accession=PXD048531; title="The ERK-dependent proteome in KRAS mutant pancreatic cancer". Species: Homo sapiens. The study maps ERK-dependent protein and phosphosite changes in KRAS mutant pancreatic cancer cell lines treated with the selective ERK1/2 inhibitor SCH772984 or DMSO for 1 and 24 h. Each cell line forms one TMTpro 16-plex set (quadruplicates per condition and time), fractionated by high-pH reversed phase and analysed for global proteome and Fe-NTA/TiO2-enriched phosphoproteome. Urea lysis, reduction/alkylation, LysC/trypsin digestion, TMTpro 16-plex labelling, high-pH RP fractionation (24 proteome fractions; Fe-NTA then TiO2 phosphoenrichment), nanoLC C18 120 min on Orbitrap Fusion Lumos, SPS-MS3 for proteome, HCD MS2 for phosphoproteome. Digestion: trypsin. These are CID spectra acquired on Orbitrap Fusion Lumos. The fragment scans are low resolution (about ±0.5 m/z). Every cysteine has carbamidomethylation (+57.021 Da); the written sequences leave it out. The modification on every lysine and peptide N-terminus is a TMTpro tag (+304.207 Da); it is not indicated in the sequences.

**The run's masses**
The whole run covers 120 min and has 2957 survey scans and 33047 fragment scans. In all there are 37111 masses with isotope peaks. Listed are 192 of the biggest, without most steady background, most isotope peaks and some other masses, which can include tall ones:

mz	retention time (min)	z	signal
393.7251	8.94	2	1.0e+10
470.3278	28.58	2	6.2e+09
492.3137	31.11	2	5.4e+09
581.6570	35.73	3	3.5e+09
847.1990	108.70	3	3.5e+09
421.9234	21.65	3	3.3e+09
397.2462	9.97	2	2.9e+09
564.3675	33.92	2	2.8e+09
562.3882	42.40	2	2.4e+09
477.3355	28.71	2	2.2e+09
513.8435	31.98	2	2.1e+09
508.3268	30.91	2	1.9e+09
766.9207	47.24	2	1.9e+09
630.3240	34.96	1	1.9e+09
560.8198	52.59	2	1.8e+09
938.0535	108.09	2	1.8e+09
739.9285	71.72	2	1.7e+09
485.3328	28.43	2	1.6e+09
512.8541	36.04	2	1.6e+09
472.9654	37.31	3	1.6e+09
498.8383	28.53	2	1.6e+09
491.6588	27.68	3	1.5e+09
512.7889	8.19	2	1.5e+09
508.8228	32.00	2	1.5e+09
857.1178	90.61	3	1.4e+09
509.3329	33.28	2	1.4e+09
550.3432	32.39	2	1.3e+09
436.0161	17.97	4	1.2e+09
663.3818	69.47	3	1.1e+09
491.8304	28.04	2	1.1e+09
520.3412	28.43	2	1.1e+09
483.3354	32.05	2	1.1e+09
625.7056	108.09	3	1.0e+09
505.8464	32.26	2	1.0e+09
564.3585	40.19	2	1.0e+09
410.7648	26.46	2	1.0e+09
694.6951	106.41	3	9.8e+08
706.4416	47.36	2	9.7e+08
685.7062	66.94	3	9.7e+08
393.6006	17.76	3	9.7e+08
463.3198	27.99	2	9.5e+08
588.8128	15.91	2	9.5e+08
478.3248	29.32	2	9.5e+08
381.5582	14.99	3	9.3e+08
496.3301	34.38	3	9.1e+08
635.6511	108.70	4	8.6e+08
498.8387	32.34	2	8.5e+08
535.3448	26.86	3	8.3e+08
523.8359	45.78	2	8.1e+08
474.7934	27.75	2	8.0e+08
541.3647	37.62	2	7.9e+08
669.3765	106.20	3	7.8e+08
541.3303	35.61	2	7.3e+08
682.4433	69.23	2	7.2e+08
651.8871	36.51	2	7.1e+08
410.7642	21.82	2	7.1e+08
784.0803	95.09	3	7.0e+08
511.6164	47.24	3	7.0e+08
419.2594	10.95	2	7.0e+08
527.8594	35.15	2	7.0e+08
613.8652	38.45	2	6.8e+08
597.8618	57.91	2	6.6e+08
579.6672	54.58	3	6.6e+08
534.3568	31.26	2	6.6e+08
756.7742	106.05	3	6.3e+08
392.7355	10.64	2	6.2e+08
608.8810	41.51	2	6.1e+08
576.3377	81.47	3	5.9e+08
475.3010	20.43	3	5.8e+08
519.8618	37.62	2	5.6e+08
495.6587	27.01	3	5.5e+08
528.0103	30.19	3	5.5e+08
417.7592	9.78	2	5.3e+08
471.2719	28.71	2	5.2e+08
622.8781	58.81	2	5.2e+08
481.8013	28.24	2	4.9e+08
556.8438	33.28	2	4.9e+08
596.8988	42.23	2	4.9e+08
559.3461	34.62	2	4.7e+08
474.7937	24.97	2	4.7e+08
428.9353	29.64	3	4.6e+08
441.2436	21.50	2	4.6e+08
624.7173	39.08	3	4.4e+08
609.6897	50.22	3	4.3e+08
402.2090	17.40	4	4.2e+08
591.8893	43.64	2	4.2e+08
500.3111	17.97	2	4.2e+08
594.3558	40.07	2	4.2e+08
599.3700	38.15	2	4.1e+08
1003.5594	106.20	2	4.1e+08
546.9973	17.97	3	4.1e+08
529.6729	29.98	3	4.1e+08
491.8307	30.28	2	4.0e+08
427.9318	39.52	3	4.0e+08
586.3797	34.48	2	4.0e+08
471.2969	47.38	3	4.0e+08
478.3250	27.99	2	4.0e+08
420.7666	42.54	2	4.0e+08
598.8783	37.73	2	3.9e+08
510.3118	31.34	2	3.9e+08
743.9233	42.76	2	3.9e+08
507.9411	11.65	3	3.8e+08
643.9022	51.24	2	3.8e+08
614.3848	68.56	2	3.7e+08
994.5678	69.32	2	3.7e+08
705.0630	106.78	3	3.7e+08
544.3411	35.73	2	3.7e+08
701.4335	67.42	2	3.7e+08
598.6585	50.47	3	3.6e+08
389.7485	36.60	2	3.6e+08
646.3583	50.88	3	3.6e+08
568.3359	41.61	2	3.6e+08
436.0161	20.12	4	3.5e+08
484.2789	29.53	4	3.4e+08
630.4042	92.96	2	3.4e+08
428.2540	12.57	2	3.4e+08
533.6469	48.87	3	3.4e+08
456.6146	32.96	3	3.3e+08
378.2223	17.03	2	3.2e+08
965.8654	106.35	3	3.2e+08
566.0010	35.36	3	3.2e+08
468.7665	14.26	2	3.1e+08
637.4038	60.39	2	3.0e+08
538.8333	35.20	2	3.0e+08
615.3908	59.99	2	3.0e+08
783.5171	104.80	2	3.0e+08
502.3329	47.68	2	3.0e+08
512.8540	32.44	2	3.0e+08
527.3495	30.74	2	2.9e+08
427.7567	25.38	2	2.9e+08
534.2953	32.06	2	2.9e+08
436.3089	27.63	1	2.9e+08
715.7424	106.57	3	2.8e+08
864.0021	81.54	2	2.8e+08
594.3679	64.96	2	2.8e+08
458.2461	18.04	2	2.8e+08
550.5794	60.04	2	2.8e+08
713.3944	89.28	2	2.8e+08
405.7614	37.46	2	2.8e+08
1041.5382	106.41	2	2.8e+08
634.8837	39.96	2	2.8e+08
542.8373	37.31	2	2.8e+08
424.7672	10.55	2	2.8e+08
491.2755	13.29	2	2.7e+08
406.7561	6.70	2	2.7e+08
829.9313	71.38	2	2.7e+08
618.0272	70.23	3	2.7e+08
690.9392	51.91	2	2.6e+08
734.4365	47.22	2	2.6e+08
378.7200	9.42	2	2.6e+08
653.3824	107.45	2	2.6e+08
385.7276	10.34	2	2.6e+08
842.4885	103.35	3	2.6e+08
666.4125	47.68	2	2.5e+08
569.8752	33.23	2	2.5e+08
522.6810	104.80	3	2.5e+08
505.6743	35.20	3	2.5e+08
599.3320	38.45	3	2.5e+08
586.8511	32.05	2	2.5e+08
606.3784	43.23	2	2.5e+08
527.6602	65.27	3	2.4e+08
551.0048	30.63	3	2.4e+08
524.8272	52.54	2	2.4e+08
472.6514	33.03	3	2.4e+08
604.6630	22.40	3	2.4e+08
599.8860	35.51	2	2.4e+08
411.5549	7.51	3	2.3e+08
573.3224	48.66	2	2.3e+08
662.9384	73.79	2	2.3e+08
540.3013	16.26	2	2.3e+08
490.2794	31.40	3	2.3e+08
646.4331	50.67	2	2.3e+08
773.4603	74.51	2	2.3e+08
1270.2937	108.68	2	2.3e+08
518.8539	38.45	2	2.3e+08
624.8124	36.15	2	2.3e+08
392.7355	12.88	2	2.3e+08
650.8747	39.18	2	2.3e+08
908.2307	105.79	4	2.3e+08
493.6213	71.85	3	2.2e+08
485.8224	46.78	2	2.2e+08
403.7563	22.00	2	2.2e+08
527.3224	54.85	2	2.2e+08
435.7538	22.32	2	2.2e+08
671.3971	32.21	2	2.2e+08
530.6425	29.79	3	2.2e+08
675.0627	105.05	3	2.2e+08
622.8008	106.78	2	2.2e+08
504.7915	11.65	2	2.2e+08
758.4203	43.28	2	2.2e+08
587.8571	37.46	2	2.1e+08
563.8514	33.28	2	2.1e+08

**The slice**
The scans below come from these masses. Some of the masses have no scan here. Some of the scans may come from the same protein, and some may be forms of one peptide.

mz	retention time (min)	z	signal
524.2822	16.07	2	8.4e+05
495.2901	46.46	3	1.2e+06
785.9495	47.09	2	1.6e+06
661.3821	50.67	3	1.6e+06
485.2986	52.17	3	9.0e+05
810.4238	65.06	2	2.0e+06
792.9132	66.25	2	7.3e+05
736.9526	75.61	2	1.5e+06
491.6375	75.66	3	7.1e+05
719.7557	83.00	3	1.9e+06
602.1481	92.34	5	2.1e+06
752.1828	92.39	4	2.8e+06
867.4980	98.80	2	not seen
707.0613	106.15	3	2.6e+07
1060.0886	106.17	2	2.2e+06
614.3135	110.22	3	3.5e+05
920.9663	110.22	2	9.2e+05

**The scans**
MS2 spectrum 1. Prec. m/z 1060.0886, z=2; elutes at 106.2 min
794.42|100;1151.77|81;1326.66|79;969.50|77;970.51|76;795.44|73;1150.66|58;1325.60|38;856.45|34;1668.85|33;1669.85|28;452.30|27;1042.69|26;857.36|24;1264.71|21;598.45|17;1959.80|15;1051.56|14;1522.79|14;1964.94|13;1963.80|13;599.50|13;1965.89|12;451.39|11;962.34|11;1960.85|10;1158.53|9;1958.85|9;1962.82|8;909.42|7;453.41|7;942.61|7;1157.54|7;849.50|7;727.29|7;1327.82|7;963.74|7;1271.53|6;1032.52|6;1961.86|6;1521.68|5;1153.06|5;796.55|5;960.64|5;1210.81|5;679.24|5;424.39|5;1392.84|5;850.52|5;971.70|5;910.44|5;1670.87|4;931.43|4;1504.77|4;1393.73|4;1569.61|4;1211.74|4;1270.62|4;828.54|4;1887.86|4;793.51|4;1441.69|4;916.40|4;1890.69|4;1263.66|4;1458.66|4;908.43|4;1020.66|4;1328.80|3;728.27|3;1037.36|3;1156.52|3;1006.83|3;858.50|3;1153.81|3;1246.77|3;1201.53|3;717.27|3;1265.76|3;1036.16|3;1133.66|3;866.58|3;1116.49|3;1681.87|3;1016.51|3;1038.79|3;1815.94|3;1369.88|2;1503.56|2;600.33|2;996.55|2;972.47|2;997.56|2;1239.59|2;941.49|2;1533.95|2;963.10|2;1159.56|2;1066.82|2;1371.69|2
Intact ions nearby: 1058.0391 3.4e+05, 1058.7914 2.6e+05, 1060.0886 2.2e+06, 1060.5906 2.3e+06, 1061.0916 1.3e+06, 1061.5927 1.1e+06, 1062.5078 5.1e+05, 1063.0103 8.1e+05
Interpretation: FFQELPGSDPVFK (secure)
From: Pyridoxal-dependent decarboxylase domain-containing protein 1 (PDXDC1, Q6P996) (or a close relative)
Annotation:
- y_1+, 451.39
- y_2+, 598.45
- y_4+, 794.42
- y_5+, 909.42
- y_6+, 996.55
- y_8+, 1150.66
- y_9+, 1263.66
- y_10+, 1392.84
- b_1+, 452.30
- b_3+, 727.29
- b_4+, 856.45
- b_5+, 969.50
- b_8+, 1210.81
- b_9+, 1325.60
- b_11+, 1521.68
- b_12+, 1668.85
- y_8-NH3+, 1133.66
- y_9-NH3+, 1246.77
- b_11-NH3+, 1504.77
- a_1+, 424.39
- a_4+, 828.54
- a_5+, 941.49
- b_1+ M+1, 453.41
- b_3+ M+1, 728.27
- b_4+ M+1, 857.36
- y_5+ M+1, 910.44
- b_8+ M+1, 1211.74
- y_10+ M+1, 1393.73
- b_12+ M+1, 1669.85

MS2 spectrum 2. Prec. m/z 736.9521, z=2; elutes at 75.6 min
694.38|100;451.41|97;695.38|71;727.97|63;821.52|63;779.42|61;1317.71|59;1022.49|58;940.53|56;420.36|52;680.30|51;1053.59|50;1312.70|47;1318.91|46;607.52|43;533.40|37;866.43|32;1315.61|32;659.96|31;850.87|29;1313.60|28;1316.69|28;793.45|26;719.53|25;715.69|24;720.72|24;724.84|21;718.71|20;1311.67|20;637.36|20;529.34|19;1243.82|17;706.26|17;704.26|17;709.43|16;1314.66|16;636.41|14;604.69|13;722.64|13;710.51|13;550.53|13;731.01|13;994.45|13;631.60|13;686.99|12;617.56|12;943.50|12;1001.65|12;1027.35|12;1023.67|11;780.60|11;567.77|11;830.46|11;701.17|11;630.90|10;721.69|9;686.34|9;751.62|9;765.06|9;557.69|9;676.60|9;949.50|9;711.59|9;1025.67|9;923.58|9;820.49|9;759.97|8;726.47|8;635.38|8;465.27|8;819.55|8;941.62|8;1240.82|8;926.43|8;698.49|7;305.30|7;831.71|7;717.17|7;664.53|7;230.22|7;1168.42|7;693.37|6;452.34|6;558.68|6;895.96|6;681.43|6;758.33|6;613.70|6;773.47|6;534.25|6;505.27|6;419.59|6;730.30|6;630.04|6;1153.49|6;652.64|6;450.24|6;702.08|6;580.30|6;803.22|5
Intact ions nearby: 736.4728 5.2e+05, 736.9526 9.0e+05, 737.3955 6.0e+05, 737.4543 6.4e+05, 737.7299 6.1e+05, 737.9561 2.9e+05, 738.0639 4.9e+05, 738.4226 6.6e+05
Interpretation: DIFVSGVK (secure)
From: S-adenosyl-L-methionine-dependent tRNA 4-demethylwyosine synthase TYW1 (TYW1, Q9NV66)
Annotation:
- y_1+, 451.41
- y_3+, 607.52
- y_4+, 694.38
- y_5+, 793.45
- y_6+, 940.53
- y_7+, 1053.59
- b_1+, 420.36
- b_2+, 533.40
- b_3+, 680.30
- b_4+, 779.42
- b_5+, 866.43
- b_7+, 1022.49
- a_2+, 505.27
- b_6+ or y_6-NH3+, 923.58
- p-H2O++, 727.97
- y_1+ M+1, 452.34
- b_2+ M+1, 534.25
- b_3+ M+1, 681.43
- b_4+ M+1, 780.60
- y_6+ M+1, 941.62
- b_7+ M+1, 1023.67

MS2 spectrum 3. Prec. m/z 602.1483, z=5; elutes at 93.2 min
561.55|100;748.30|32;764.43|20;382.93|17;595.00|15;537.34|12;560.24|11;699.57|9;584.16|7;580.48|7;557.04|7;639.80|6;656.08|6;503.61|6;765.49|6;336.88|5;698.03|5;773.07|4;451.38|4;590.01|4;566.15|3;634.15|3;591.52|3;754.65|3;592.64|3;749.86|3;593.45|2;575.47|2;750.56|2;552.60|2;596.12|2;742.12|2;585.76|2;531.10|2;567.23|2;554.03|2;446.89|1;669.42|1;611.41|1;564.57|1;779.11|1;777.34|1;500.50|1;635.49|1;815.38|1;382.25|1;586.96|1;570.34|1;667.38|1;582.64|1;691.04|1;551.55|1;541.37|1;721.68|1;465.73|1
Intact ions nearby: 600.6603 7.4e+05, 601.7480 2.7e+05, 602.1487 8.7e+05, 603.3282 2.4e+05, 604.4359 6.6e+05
Interpretation: HDDPALTLVAGLTSNKPTDK at M+1 (secure)
From: Pyridoxal-dependent decarboxylase domain-containing protein 1 (PDXDC1, Q6P996)
Annotation:
- y_1+, 451.38
- y_2+, 566.15
- y_4+, 764.43
- y_4++, 382.93
- y_7++, 699.57
- b_11++, 698.03
- b_16+++, 748.30
- y_4+ M+1, 765.49

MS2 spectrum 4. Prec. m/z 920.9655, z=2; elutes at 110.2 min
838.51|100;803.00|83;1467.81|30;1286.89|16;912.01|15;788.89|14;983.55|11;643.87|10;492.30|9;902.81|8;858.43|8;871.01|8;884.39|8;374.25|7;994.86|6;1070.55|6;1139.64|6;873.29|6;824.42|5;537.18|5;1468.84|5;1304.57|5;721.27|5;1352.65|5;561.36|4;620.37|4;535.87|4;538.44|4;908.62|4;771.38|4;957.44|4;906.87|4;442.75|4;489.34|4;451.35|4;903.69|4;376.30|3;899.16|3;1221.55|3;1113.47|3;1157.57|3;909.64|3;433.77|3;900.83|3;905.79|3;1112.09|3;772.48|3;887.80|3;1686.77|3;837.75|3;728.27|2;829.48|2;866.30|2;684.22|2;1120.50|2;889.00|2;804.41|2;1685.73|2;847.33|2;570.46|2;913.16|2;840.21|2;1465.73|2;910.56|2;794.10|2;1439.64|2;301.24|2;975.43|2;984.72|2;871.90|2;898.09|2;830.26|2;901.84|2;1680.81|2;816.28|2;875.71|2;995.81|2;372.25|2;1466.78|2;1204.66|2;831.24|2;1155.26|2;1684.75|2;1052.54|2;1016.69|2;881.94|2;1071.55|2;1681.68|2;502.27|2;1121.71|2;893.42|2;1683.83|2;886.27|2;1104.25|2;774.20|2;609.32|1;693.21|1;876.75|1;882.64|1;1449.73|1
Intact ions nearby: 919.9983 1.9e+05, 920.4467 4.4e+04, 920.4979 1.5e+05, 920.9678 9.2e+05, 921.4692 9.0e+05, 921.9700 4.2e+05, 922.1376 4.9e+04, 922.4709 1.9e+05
Interpretation: AIMTYVSSFYHAF (secure)
From: Alpha-actinin-4 (ACTN4, O43707) (or a close relative)
Annotation:
- y_3+, 374.25
- y_4+, 537.18
- y_5+, 684.22
- y_6+, 771.38
- y_7+, 858.43
- y_8+, 957.44
- y_9+, 1120.50
- y_10+, 1221.55
- y_11+, 1352.65
- y_12+, 1465.73
- b_1+, 376.30
- b_2+, 489.34
- b_3+, 620.37
- b_4+, 721.27
- b_5+, 884.39
- b_6+, 983.55
- b_7+, 1070.55
- b_8+, 1157.57
- b_9+, 1304.57
- b_10+, 1467.81
- b_11++, 803.00
- b_12++, 838.51
- y_7-H2O+, 840.21
- b_8-H2O+, 1139.64
- b_9-H2O+, 1286.89
- p-H2O++, 912.01
- y_6+ M+1, 772.48
- b_6+ M+1, 984.72
- b_7+ M+1, 1071.55
- y_12+ M+1, 1466.78
- b_10+ M+1, 1468.84

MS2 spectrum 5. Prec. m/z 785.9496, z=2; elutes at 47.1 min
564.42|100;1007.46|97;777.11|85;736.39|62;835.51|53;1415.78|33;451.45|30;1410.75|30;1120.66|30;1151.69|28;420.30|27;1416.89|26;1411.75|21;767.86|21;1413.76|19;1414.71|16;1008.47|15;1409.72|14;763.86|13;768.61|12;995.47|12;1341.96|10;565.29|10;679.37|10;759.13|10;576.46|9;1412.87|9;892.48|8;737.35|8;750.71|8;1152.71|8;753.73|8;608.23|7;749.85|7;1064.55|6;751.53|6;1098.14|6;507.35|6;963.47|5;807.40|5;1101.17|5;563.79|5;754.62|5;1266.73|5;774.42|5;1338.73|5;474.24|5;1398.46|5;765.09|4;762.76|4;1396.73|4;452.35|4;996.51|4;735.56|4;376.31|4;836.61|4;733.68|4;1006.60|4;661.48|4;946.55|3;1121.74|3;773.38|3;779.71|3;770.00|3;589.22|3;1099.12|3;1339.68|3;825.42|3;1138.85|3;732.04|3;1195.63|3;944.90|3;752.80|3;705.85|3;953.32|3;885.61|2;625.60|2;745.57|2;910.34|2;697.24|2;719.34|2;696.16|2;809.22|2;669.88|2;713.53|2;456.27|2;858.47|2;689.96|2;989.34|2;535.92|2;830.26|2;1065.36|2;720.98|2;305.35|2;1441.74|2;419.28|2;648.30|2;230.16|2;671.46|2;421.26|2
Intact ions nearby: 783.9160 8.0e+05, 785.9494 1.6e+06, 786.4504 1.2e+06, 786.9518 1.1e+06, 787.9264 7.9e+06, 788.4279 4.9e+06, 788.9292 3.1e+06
Interpretation: DSTQVGDLK (secure)
From: CDK5 and ABL1 enzyme substrate 1 (CABLES1, Q8TDN4)
Annotation:
- y_1+, 451.45
- y_2+, 564.42
- y_3+, 679.37
- y_5+, 835.51
- y_7+, 1064.55
- y_8+, 1151.69
- y_8++, 576.46
- b_1+, 420.30
- b_2+, 507.35
- b_6+, 892.48
- b_7+, 1007.46
- b_8+, 1120.66
- y_3-H2O+, 661.48
- y_6-NH3+, 946.55
- b_4-NH3+, 719.34
- y_4+ or b_4+, 736.39
- p-H2O++, 777.11
- b_1+ M+1, 421.26
- y_1+ M+1, 452.35
- y_2+ M+1, 565.29
- y_5+ M+1, 836.61
- b_7+ M+1, 1008.47
- y_7+ M+1, 1065.36
- b_8+ M+1, 1121.74
- y_8+ M+1, 1152.71

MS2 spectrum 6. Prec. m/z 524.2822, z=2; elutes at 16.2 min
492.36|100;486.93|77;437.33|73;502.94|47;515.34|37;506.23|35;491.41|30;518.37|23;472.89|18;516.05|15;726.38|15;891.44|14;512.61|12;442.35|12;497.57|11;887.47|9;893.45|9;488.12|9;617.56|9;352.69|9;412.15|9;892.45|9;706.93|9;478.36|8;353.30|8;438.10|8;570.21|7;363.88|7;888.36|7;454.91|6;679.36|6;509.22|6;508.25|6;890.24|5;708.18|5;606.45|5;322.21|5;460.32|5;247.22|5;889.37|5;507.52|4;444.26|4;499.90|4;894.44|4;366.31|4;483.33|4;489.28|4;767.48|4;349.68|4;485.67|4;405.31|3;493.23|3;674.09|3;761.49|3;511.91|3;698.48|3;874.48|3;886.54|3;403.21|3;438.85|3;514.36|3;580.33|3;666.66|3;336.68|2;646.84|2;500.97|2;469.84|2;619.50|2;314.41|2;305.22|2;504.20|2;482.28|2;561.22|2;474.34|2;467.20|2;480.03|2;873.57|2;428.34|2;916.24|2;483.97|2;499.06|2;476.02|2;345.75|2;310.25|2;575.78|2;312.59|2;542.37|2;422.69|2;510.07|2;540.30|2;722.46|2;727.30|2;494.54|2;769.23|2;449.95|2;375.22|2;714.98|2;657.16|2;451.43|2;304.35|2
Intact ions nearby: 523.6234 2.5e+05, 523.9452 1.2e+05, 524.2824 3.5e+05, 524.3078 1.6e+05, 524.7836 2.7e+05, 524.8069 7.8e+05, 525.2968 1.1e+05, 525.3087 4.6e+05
Interpretation: unassigned

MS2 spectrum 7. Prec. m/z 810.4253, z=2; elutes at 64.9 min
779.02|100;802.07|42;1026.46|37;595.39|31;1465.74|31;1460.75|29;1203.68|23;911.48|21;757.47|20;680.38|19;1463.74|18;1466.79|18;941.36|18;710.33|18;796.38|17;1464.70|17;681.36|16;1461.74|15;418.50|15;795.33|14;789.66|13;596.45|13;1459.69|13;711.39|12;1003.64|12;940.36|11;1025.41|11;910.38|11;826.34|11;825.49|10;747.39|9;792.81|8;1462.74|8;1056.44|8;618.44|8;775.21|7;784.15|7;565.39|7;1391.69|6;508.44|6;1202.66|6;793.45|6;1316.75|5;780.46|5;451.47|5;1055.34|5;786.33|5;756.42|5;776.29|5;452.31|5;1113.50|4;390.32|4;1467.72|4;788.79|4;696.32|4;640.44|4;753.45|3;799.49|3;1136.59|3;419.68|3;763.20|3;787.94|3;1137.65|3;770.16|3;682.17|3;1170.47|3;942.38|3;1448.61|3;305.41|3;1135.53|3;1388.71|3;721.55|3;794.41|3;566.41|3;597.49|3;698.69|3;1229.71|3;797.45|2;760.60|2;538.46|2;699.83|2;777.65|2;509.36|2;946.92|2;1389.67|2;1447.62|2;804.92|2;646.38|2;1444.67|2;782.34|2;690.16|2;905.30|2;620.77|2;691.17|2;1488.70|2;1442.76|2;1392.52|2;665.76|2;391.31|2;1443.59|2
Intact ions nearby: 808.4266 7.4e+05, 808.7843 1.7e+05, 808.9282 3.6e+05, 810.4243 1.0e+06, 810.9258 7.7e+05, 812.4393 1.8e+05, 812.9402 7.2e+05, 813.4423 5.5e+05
Interpretation: LFDDDDSGK (secure)
From: Centrin-3 (CETN3, O15182)
Annotation:
- y_1+, 451.47
- y_2+, 508.44
- y_3+, 595.39
- y_4+, 710.33
- y_5+, 825.49
- y_6+, 940.36
- y_7+, 1055.34
- y_8+, 1202.66
- b_1+, 418.50
- b_2+, 565.39
- b_3+, 680.38
- b_4+, 795.33
- b_5+, 910.38
- b_6+, 1025.41
- a_1+, 390.32
- b_1+ M+1, 419.68
- y_2+ M+1, 509.36
- b_2+ M+1, 566.41
- y_3+ M+1, 596.45

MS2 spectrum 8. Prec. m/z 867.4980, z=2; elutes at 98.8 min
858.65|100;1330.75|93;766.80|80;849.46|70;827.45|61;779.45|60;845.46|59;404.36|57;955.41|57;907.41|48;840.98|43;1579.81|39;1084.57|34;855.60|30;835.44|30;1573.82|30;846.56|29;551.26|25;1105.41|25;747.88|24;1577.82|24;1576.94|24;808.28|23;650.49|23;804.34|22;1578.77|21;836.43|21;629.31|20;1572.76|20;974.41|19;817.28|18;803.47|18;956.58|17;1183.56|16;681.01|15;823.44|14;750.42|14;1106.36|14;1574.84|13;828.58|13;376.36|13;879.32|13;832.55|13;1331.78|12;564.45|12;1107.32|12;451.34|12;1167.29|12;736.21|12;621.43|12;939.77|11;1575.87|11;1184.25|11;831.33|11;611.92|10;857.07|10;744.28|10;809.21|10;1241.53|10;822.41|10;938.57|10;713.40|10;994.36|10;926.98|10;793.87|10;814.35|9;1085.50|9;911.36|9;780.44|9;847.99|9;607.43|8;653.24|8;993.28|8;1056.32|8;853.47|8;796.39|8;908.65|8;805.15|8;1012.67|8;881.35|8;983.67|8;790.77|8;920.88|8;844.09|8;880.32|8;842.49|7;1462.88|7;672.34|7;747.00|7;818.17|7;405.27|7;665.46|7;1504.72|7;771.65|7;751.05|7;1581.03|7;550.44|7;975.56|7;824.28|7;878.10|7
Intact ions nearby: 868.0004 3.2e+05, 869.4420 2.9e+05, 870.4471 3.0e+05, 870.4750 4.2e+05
Interpretation: VFVEQPTPFLPR (secure)
From: Multifunctional procollagen lysine hydroxylase and glycosyltransferase LH3 (PLOD3, O60568)
Annotation:
- y_5+, 629.31
- y_7+, 827.45
- y_8+, 955.41
- y_9+, 1084.57
- y_10+, 1183.56
- y_11+, 1330.75
- b_1+, 404.36
- b_2+, 551.26
- b_3+, 650.49
- b_4+, 779.45
- b_5+, 907.41
- b_7+, 1105.41
- b_10+, 1462.88
- y_6-NH3+, 713.40
- a_1+, 376.36
- p-H2O++, 858.65
- b_1+ M+1, 405.27
- b_4+ M+1, 780.44
- y_7+ M+1, 828.58
- y_8+ M+1, 956.58
- y_9+ M+1, 1085.50
- b_7+ M+1, 1106.36

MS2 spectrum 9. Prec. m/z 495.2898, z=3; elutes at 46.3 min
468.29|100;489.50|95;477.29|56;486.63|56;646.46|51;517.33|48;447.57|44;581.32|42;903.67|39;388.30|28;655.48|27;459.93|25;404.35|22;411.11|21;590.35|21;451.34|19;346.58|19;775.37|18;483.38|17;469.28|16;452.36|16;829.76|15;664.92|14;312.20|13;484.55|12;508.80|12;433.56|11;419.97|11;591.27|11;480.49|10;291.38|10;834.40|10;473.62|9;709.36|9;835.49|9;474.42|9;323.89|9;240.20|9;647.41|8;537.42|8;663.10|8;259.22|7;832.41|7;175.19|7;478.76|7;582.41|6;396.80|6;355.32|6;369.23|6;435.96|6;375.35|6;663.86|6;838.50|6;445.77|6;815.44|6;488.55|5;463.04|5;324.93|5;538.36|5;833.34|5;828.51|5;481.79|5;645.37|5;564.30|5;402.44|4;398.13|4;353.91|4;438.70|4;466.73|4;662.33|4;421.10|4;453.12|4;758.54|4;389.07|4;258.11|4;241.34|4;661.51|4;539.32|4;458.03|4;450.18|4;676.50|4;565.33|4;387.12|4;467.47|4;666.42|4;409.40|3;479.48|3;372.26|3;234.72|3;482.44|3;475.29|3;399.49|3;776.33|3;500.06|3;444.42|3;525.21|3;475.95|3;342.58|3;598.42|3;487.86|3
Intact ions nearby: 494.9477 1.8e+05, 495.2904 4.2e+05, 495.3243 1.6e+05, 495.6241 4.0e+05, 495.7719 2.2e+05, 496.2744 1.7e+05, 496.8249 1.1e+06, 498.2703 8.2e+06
Interpretation: VLEEQIGVHR (secure)
From: Histone-lysine N-methyltransferase 2D (KMT2D, O14686)
Annotation:
- y_1+, 175.19
- y_2+, 312.20
- y_4+, 468.29
- y_5+, 581.32
- y_5++, 291.38
- y_6+, 709.36
- y_7+, 838.50
- y_7++, 419.97
- b_1+, 404.35
- b_2+, 517.33
- b_3+, 646.46
- b_4+, 775.37
- b_5+, 903.67
- b_6++, 508.80
- b_7++, 537.42
- b_9++, 655.48
- y_4-NH3+, 451.34
- y_4+ M+1, 469.28
- y_5+ M+1, 582.41
- b_3+ M+1, 647.41
- b_4+ M+1, 776.33

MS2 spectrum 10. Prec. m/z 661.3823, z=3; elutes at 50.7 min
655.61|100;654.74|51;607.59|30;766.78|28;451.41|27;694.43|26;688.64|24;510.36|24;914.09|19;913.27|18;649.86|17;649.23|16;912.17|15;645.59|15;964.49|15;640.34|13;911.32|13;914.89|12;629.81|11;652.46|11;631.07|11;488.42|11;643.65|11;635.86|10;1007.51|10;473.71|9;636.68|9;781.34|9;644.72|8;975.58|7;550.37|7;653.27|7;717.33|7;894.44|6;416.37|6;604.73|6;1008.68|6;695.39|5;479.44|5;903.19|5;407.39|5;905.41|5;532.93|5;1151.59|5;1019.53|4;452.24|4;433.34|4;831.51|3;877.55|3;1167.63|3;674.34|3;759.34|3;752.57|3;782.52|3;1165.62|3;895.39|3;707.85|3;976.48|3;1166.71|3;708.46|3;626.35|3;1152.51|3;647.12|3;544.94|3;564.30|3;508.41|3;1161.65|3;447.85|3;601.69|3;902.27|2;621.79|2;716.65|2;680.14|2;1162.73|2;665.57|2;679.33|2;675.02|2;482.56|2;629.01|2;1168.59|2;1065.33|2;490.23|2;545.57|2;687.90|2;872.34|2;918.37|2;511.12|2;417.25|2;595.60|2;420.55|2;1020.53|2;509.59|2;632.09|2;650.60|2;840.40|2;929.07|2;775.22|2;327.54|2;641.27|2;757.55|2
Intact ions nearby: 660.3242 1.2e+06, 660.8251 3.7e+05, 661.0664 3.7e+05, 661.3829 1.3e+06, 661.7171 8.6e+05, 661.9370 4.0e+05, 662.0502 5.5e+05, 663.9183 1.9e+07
Interpretation: QGYQLIGSHSGVK (secure)
From: S-adenosyl-L-methionine-dependent tRNA 4-demethylwyosine synthase TYW1 (TYW1, Q9NV66)
Annotation:
- y_1+, 451.41
- y_2+, 550.37
- y_3+, 607.59
- y_4+, 694.43
- y_5+, 831.51
- y_7+, 975.58
- y_7++, 488.42
- y_8++, 544.94
- y_10++, 665.57
- b_2+, 490.23
- b_4+, 781.34
- b_5+, 894.44
- b_6+, 1007.51
- b_8+, 1151.59
- b_10++, 688.64
- b_9-H2O++, 635.86
- b_12++ or y_12-H2O++, 766.78
- p-H2O+++, 655.61
- y_1+ M+1, 452.24
- y_4+ M+1, 695.39
- b_4+ M+1, 782.52
- b_5+ M+1, 895.39
- y_7+ M+1, 976.48
- b_6+ M+1, 1008.68
- b_8+ M+1, 1152.51

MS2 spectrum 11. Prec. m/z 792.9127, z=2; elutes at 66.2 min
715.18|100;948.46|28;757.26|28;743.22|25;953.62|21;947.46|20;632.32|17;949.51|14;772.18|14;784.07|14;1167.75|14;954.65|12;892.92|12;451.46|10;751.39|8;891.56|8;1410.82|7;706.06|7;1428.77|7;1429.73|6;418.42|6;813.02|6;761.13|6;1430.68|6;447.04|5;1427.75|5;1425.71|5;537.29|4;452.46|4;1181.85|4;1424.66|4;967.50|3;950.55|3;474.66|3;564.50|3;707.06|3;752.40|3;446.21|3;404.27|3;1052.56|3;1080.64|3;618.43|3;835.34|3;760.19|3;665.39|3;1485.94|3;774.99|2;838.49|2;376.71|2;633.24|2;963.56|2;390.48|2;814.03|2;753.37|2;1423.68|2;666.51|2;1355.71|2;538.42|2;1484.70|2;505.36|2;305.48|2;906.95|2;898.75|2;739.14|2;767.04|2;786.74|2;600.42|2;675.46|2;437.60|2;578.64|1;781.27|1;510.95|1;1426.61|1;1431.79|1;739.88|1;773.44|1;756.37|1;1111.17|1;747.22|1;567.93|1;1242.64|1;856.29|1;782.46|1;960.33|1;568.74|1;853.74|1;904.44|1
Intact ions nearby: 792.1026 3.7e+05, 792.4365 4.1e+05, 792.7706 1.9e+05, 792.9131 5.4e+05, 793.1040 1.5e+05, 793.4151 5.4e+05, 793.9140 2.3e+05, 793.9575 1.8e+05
Interpretation: ISLGYDVENDR (secure)
From: Alpha-actinin-4 (ACTN4, O43707)
Annotation:
- y_3+, 404.27
- y_5+, 632.32
- y_8+, 967.50
- y_9+, 1080.64
- y_10+, 1167.75
- b_1+, 418.42
- b_3+, 618.43
- b_5+, 838.49
- b_6+, 953.62
- b_7+, 1052.56
- b_8+, 1181.85
- b_10+, 1410.82
- a_1+, 390.48
- p-H2O++, 784.07
- y_5+ M+1, 633.24
- b_6+ M+1, 954.65

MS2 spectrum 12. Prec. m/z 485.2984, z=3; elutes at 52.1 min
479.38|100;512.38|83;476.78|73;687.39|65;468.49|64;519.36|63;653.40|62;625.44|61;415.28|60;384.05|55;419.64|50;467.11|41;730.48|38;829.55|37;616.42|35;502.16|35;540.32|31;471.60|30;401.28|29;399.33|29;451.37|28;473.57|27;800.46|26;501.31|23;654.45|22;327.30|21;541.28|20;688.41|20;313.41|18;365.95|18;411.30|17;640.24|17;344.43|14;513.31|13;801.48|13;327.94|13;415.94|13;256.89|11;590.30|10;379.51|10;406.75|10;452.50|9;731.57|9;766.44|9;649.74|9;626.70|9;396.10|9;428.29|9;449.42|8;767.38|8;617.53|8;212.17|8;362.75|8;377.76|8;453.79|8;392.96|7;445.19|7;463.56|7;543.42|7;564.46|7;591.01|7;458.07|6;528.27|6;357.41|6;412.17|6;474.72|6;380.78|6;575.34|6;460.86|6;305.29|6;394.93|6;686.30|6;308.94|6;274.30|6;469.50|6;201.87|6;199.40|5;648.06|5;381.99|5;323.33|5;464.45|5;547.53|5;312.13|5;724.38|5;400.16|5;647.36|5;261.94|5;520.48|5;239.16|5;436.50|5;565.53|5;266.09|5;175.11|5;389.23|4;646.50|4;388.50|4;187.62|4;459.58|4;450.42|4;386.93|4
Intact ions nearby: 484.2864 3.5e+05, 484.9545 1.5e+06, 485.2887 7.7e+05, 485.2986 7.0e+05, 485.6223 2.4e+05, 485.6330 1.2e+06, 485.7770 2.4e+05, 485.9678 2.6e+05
Interpretation: TIPNVIISHR (secure)
From: Transformation/transcription domain-associated protein (TRRAP, Q9Y4A5)
Annotation:
- y_1+, 175.11
- y_2+, 312.13
- y_3+, 399.33
- y_4+, 512.38
- y_4++, 256.89
- y_5+, 625.44
- y_5++, 313.41
- y_6+, 724.38
- y_6++, 362.75
- y_7++, 419.64
- y_8++, 468.49
- b_2+, 519.36
- b_3+, 616.42
- b_4+, 730.48
- b_5+, 829.55
- b_5++, 415.28
- p-H2O+++, 479.38
- y_3+ M+1, 400.16
- y_4+ M+1, 513.31
- b_2+ M+1, 520.48
- b_3+ M+1, 617.53
- b_4+ M+1, 731.57

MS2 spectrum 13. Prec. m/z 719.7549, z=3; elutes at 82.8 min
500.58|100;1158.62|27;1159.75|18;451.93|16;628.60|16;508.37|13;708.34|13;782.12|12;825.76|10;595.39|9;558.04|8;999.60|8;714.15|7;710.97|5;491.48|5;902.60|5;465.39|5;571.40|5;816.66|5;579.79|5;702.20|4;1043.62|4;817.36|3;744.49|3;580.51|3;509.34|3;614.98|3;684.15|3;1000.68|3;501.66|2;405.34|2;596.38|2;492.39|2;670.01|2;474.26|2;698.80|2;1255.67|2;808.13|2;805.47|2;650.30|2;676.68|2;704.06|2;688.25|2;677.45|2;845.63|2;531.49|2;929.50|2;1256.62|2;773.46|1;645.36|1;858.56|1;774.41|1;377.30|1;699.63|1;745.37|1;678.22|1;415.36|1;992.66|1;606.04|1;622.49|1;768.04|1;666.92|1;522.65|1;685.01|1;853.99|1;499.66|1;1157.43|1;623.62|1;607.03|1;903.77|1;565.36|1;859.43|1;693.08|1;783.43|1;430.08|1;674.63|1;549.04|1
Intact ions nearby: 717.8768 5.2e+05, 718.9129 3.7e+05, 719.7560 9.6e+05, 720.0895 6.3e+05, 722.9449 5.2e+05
Interpretation: LLNVNANDPPPISGK (secure)
From: TBC1 domain family member 20 (TBC1D20, Q96BZ9)
Annotation:
- y_2+, 508.37
- y_3+, 595.39
- y_4+, 708.34
- y_6+, 902.60
- y_6++, 451.93
- y_7+, 999.60
- y_7++, 500.58
- y_8++, 558.04
- y_9++, 614.98
- b_4+, 744.49
- b_7+, 1043.62
- b_8+, 1158.62
- b_8++, 579.79
- b_9++, 628.60
- b_12++, 782.12
- b_13++, 825.76
- y_2+ M+1, 509.34
- y_3+ M+1, 596.38
- b_4+ M+1, 745.37
- y_6+ M+1, 903.77
- y_7+ M+1, 1000.68
- b_8+ M+1, 1159.75

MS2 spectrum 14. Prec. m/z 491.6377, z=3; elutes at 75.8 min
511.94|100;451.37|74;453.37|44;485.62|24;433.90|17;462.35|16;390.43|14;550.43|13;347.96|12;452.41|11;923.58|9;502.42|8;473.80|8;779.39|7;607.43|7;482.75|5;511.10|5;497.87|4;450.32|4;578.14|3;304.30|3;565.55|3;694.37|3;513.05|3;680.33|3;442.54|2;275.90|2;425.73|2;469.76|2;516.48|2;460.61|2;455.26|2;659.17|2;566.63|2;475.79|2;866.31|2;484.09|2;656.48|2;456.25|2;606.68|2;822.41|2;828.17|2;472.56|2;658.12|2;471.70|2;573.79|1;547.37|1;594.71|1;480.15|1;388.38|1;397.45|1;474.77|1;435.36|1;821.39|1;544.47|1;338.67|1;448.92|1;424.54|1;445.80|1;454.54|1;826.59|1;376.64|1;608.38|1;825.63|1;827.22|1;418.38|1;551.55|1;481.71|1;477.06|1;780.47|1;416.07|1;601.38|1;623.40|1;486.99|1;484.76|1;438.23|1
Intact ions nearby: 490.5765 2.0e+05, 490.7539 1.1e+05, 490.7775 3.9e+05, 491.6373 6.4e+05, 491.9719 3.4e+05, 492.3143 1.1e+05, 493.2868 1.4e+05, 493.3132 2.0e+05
Same neutral mass as scan 2, at another charge and at about the same time. Shared peaks include that scan's b_3+, b_4+, y_1+, y_3+ and y_4+.
Interpretation: DIFVSGVK (probable)
From: S-adenosyl-L-methionine-dependent tRNA 4-demethylwyosine synthase TYW1 (TYW1, Q9NV66)
Annotation:
- y_1+, 451.37
- y_2+, 550.43
- y_2++, 275.90
- y_3+, 607.43
- y_3++, 304.30
- y_4+, 694.37
- y_4++, 347.96
- b_3+, 680.33
- b_4+, 779.39
- b_4++, 390.43
- b_5++, 433.90
- b_6+, 923.58
- b_7++, 511.94
- b_6-H2O++, 453.37
- p-H2O+++, 485.62
- y_1+ M+1, 452.41
- y_2+ M+1, 551.55
- y_3+ M+1, 608.38
- b_4+ M+1, 780.47

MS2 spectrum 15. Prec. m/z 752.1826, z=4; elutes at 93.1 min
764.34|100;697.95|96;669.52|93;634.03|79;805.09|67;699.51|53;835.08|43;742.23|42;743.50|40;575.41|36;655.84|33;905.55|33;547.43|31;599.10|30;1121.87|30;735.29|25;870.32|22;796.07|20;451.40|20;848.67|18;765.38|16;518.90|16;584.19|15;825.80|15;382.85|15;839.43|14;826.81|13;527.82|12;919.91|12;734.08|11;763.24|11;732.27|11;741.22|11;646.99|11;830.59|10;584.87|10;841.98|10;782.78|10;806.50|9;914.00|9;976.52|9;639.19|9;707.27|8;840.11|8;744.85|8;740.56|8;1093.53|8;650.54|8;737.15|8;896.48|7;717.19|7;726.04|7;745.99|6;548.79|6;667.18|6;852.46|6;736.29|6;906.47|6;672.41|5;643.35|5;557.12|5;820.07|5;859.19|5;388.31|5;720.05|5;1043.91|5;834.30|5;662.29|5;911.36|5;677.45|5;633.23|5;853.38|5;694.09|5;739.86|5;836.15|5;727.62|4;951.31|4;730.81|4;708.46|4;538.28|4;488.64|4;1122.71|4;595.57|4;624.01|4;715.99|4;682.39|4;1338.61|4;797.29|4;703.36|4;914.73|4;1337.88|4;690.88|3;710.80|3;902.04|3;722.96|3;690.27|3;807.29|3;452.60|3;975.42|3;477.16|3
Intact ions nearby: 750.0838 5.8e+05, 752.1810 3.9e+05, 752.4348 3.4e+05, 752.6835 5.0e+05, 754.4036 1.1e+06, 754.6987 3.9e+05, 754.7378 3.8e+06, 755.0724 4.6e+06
Interpretation: HDDPALTLVAGLTSNKPTDK (secure)
From: Pyridoxal-dependent decarboxylase domain-containing protein 1 (PDXDC1, Q6P996)
Annotation:
- y_1+, 451.40
- y_4+, 764.34
- y_4++, 382.85
- y_5++, 599.10
- y_6++, 655.84
- y_7++, 699.51
- y_9++, 806.50
- y_10++, 835.08
- y_11++, 870.32
- y_12++, 919.91
- y_13++, 976.52
- b_3+, 672.41
- b_7++, 527.82
- b_8++, 584.19
- b_9++, 634.03
- b_10+, 1337.88
- b_10++, 669.52
- b_11++, 697.95
- b_13++, 805.09
- b_14++, 848.67
- b_15++, 905.55
- b_16++, 1121.87
- b_13-H2O++, 796.07
- b_14-H2O++, 839.43
- y_4+ M+1, 765.38

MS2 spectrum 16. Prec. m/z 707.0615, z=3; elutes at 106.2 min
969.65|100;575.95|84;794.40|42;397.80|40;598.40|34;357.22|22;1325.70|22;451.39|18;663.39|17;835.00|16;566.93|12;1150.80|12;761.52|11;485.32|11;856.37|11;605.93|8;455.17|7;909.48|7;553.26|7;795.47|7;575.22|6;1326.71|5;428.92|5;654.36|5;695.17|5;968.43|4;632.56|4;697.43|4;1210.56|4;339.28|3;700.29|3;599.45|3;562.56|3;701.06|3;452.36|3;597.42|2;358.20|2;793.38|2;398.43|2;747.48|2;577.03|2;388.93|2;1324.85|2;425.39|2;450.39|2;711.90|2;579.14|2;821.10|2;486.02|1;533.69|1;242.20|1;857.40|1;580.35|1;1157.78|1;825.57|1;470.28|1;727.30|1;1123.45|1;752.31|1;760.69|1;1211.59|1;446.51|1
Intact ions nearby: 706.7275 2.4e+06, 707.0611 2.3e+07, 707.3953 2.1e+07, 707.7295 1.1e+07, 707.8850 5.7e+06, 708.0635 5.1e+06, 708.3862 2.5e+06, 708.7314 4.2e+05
The same neutral mass as scan 1, in a different charge state and at about the same time. Shared peaks include scan 1's b_5+, b_8+, b_9+, y_1+, y_2+, y_4+, y_5+ and y_8+.
Interpretation: FFQELPGSDPVFK (secure)
From: Pyridoxal-dependent decarboxylase domain-containing protein 1 (PDXDC1, Q6P996) (or a close relative)
Annotation:
- y_1+, 451.39
- y_2+, 598.40
- y_3+, 697.43
- y_4+, 794.40
- y_4++, 397.80
- y_5+, 909.48
- y_8+, 1150.80
- y_8++, 575.95
- y_9++, 632.56
- b_4+, 856.37
- b_5+, 969.65
- b_5++, 485.32
- b_7++, 562.56
- b_8+, 1210.56
- b_8++, 605.93
- b_9+, 1325.70
- b_9++, 663.39
- y_8-H2O++, 566.93
- b_7-H2O++, 553.26
- b_9-H2O++, 654.36
- y_4+ M+1, 795.47
- b_4+ M+1, 857.40
- b_8+ M+1, 1211.59
- b_9+ M+1, 1326.71

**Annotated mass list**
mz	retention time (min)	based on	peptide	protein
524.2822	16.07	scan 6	unassigned	-
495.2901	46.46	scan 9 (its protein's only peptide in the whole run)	VLEEQIGVHR	KMT2D (rests on one peptide)
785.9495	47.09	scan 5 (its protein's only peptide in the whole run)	DSTQVGDLK	CABLES1 (rests on one peptide)
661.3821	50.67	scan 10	QGYQLIGSHSGVK	TYW1
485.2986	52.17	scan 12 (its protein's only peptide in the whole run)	TIPNVIISHR	TRRAP (rests on one peptide)
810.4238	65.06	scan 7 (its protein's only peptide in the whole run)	LFDDDDSGK	CETN3 (rests on one peptide)
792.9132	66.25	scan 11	ISLGYDVENDR	ACTN4
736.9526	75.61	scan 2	DIFVSGVK	TYW1
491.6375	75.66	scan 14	DIFVSGVK	TYW1
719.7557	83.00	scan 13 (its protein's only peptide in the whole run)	LLNVNANDPPPISGK	TBC1D20 (rests on one peptide)
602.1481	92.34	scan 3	HDDPALTLVAGLTSNKPTDK at M+1	PDXDC1
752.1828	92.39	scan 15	HDDPALTLVAGLTSNKPTDK	PDXDC1
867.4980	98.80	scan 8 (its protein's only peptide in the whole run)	VFVEQPTPFLPR	PLOD3 (rests on one peptide)
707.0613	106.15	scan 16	FFQELPGSDPVFK	PDXDC1 (or a close relative)
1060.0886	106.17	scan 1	FFQELPGSDPVFK	PDXDC1 (or a close relative)
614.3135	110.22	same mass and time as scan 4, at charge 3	AIMTYVSSFYHAF	ACTN4 (or a close relative)
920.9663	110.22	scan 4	AIMTYVSSFYHAF	ACTN4 (or a close relative)

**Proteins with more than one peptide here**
- Scans 1, 3, 15 and 16: 2 peptides of Pyridoxal-dependent decarboxylase domain-containing protein 1 (PDXDC1, Q6P996). These scans cover residues 316-335 and 394-406 of its 788 residues. 1 of the peptides could also come from a close relative.
- Scans 2, 10 and 14: 2 peptides of S-adenosyl-L-methionine-dependent tRNA 4-demethylwyosine synthase TYW1 (TYW1, Q9NV66). These scans cover residues 73-80 and 367-379 of its 732 residues.
- Scans 4 and 11: 2 peptides of Alpha-actinin-4 (ACTN4, O43707). These scans cover residues 256-268 and 795-805 of its 911 residues. 1 of the peptides could also come from a close relative.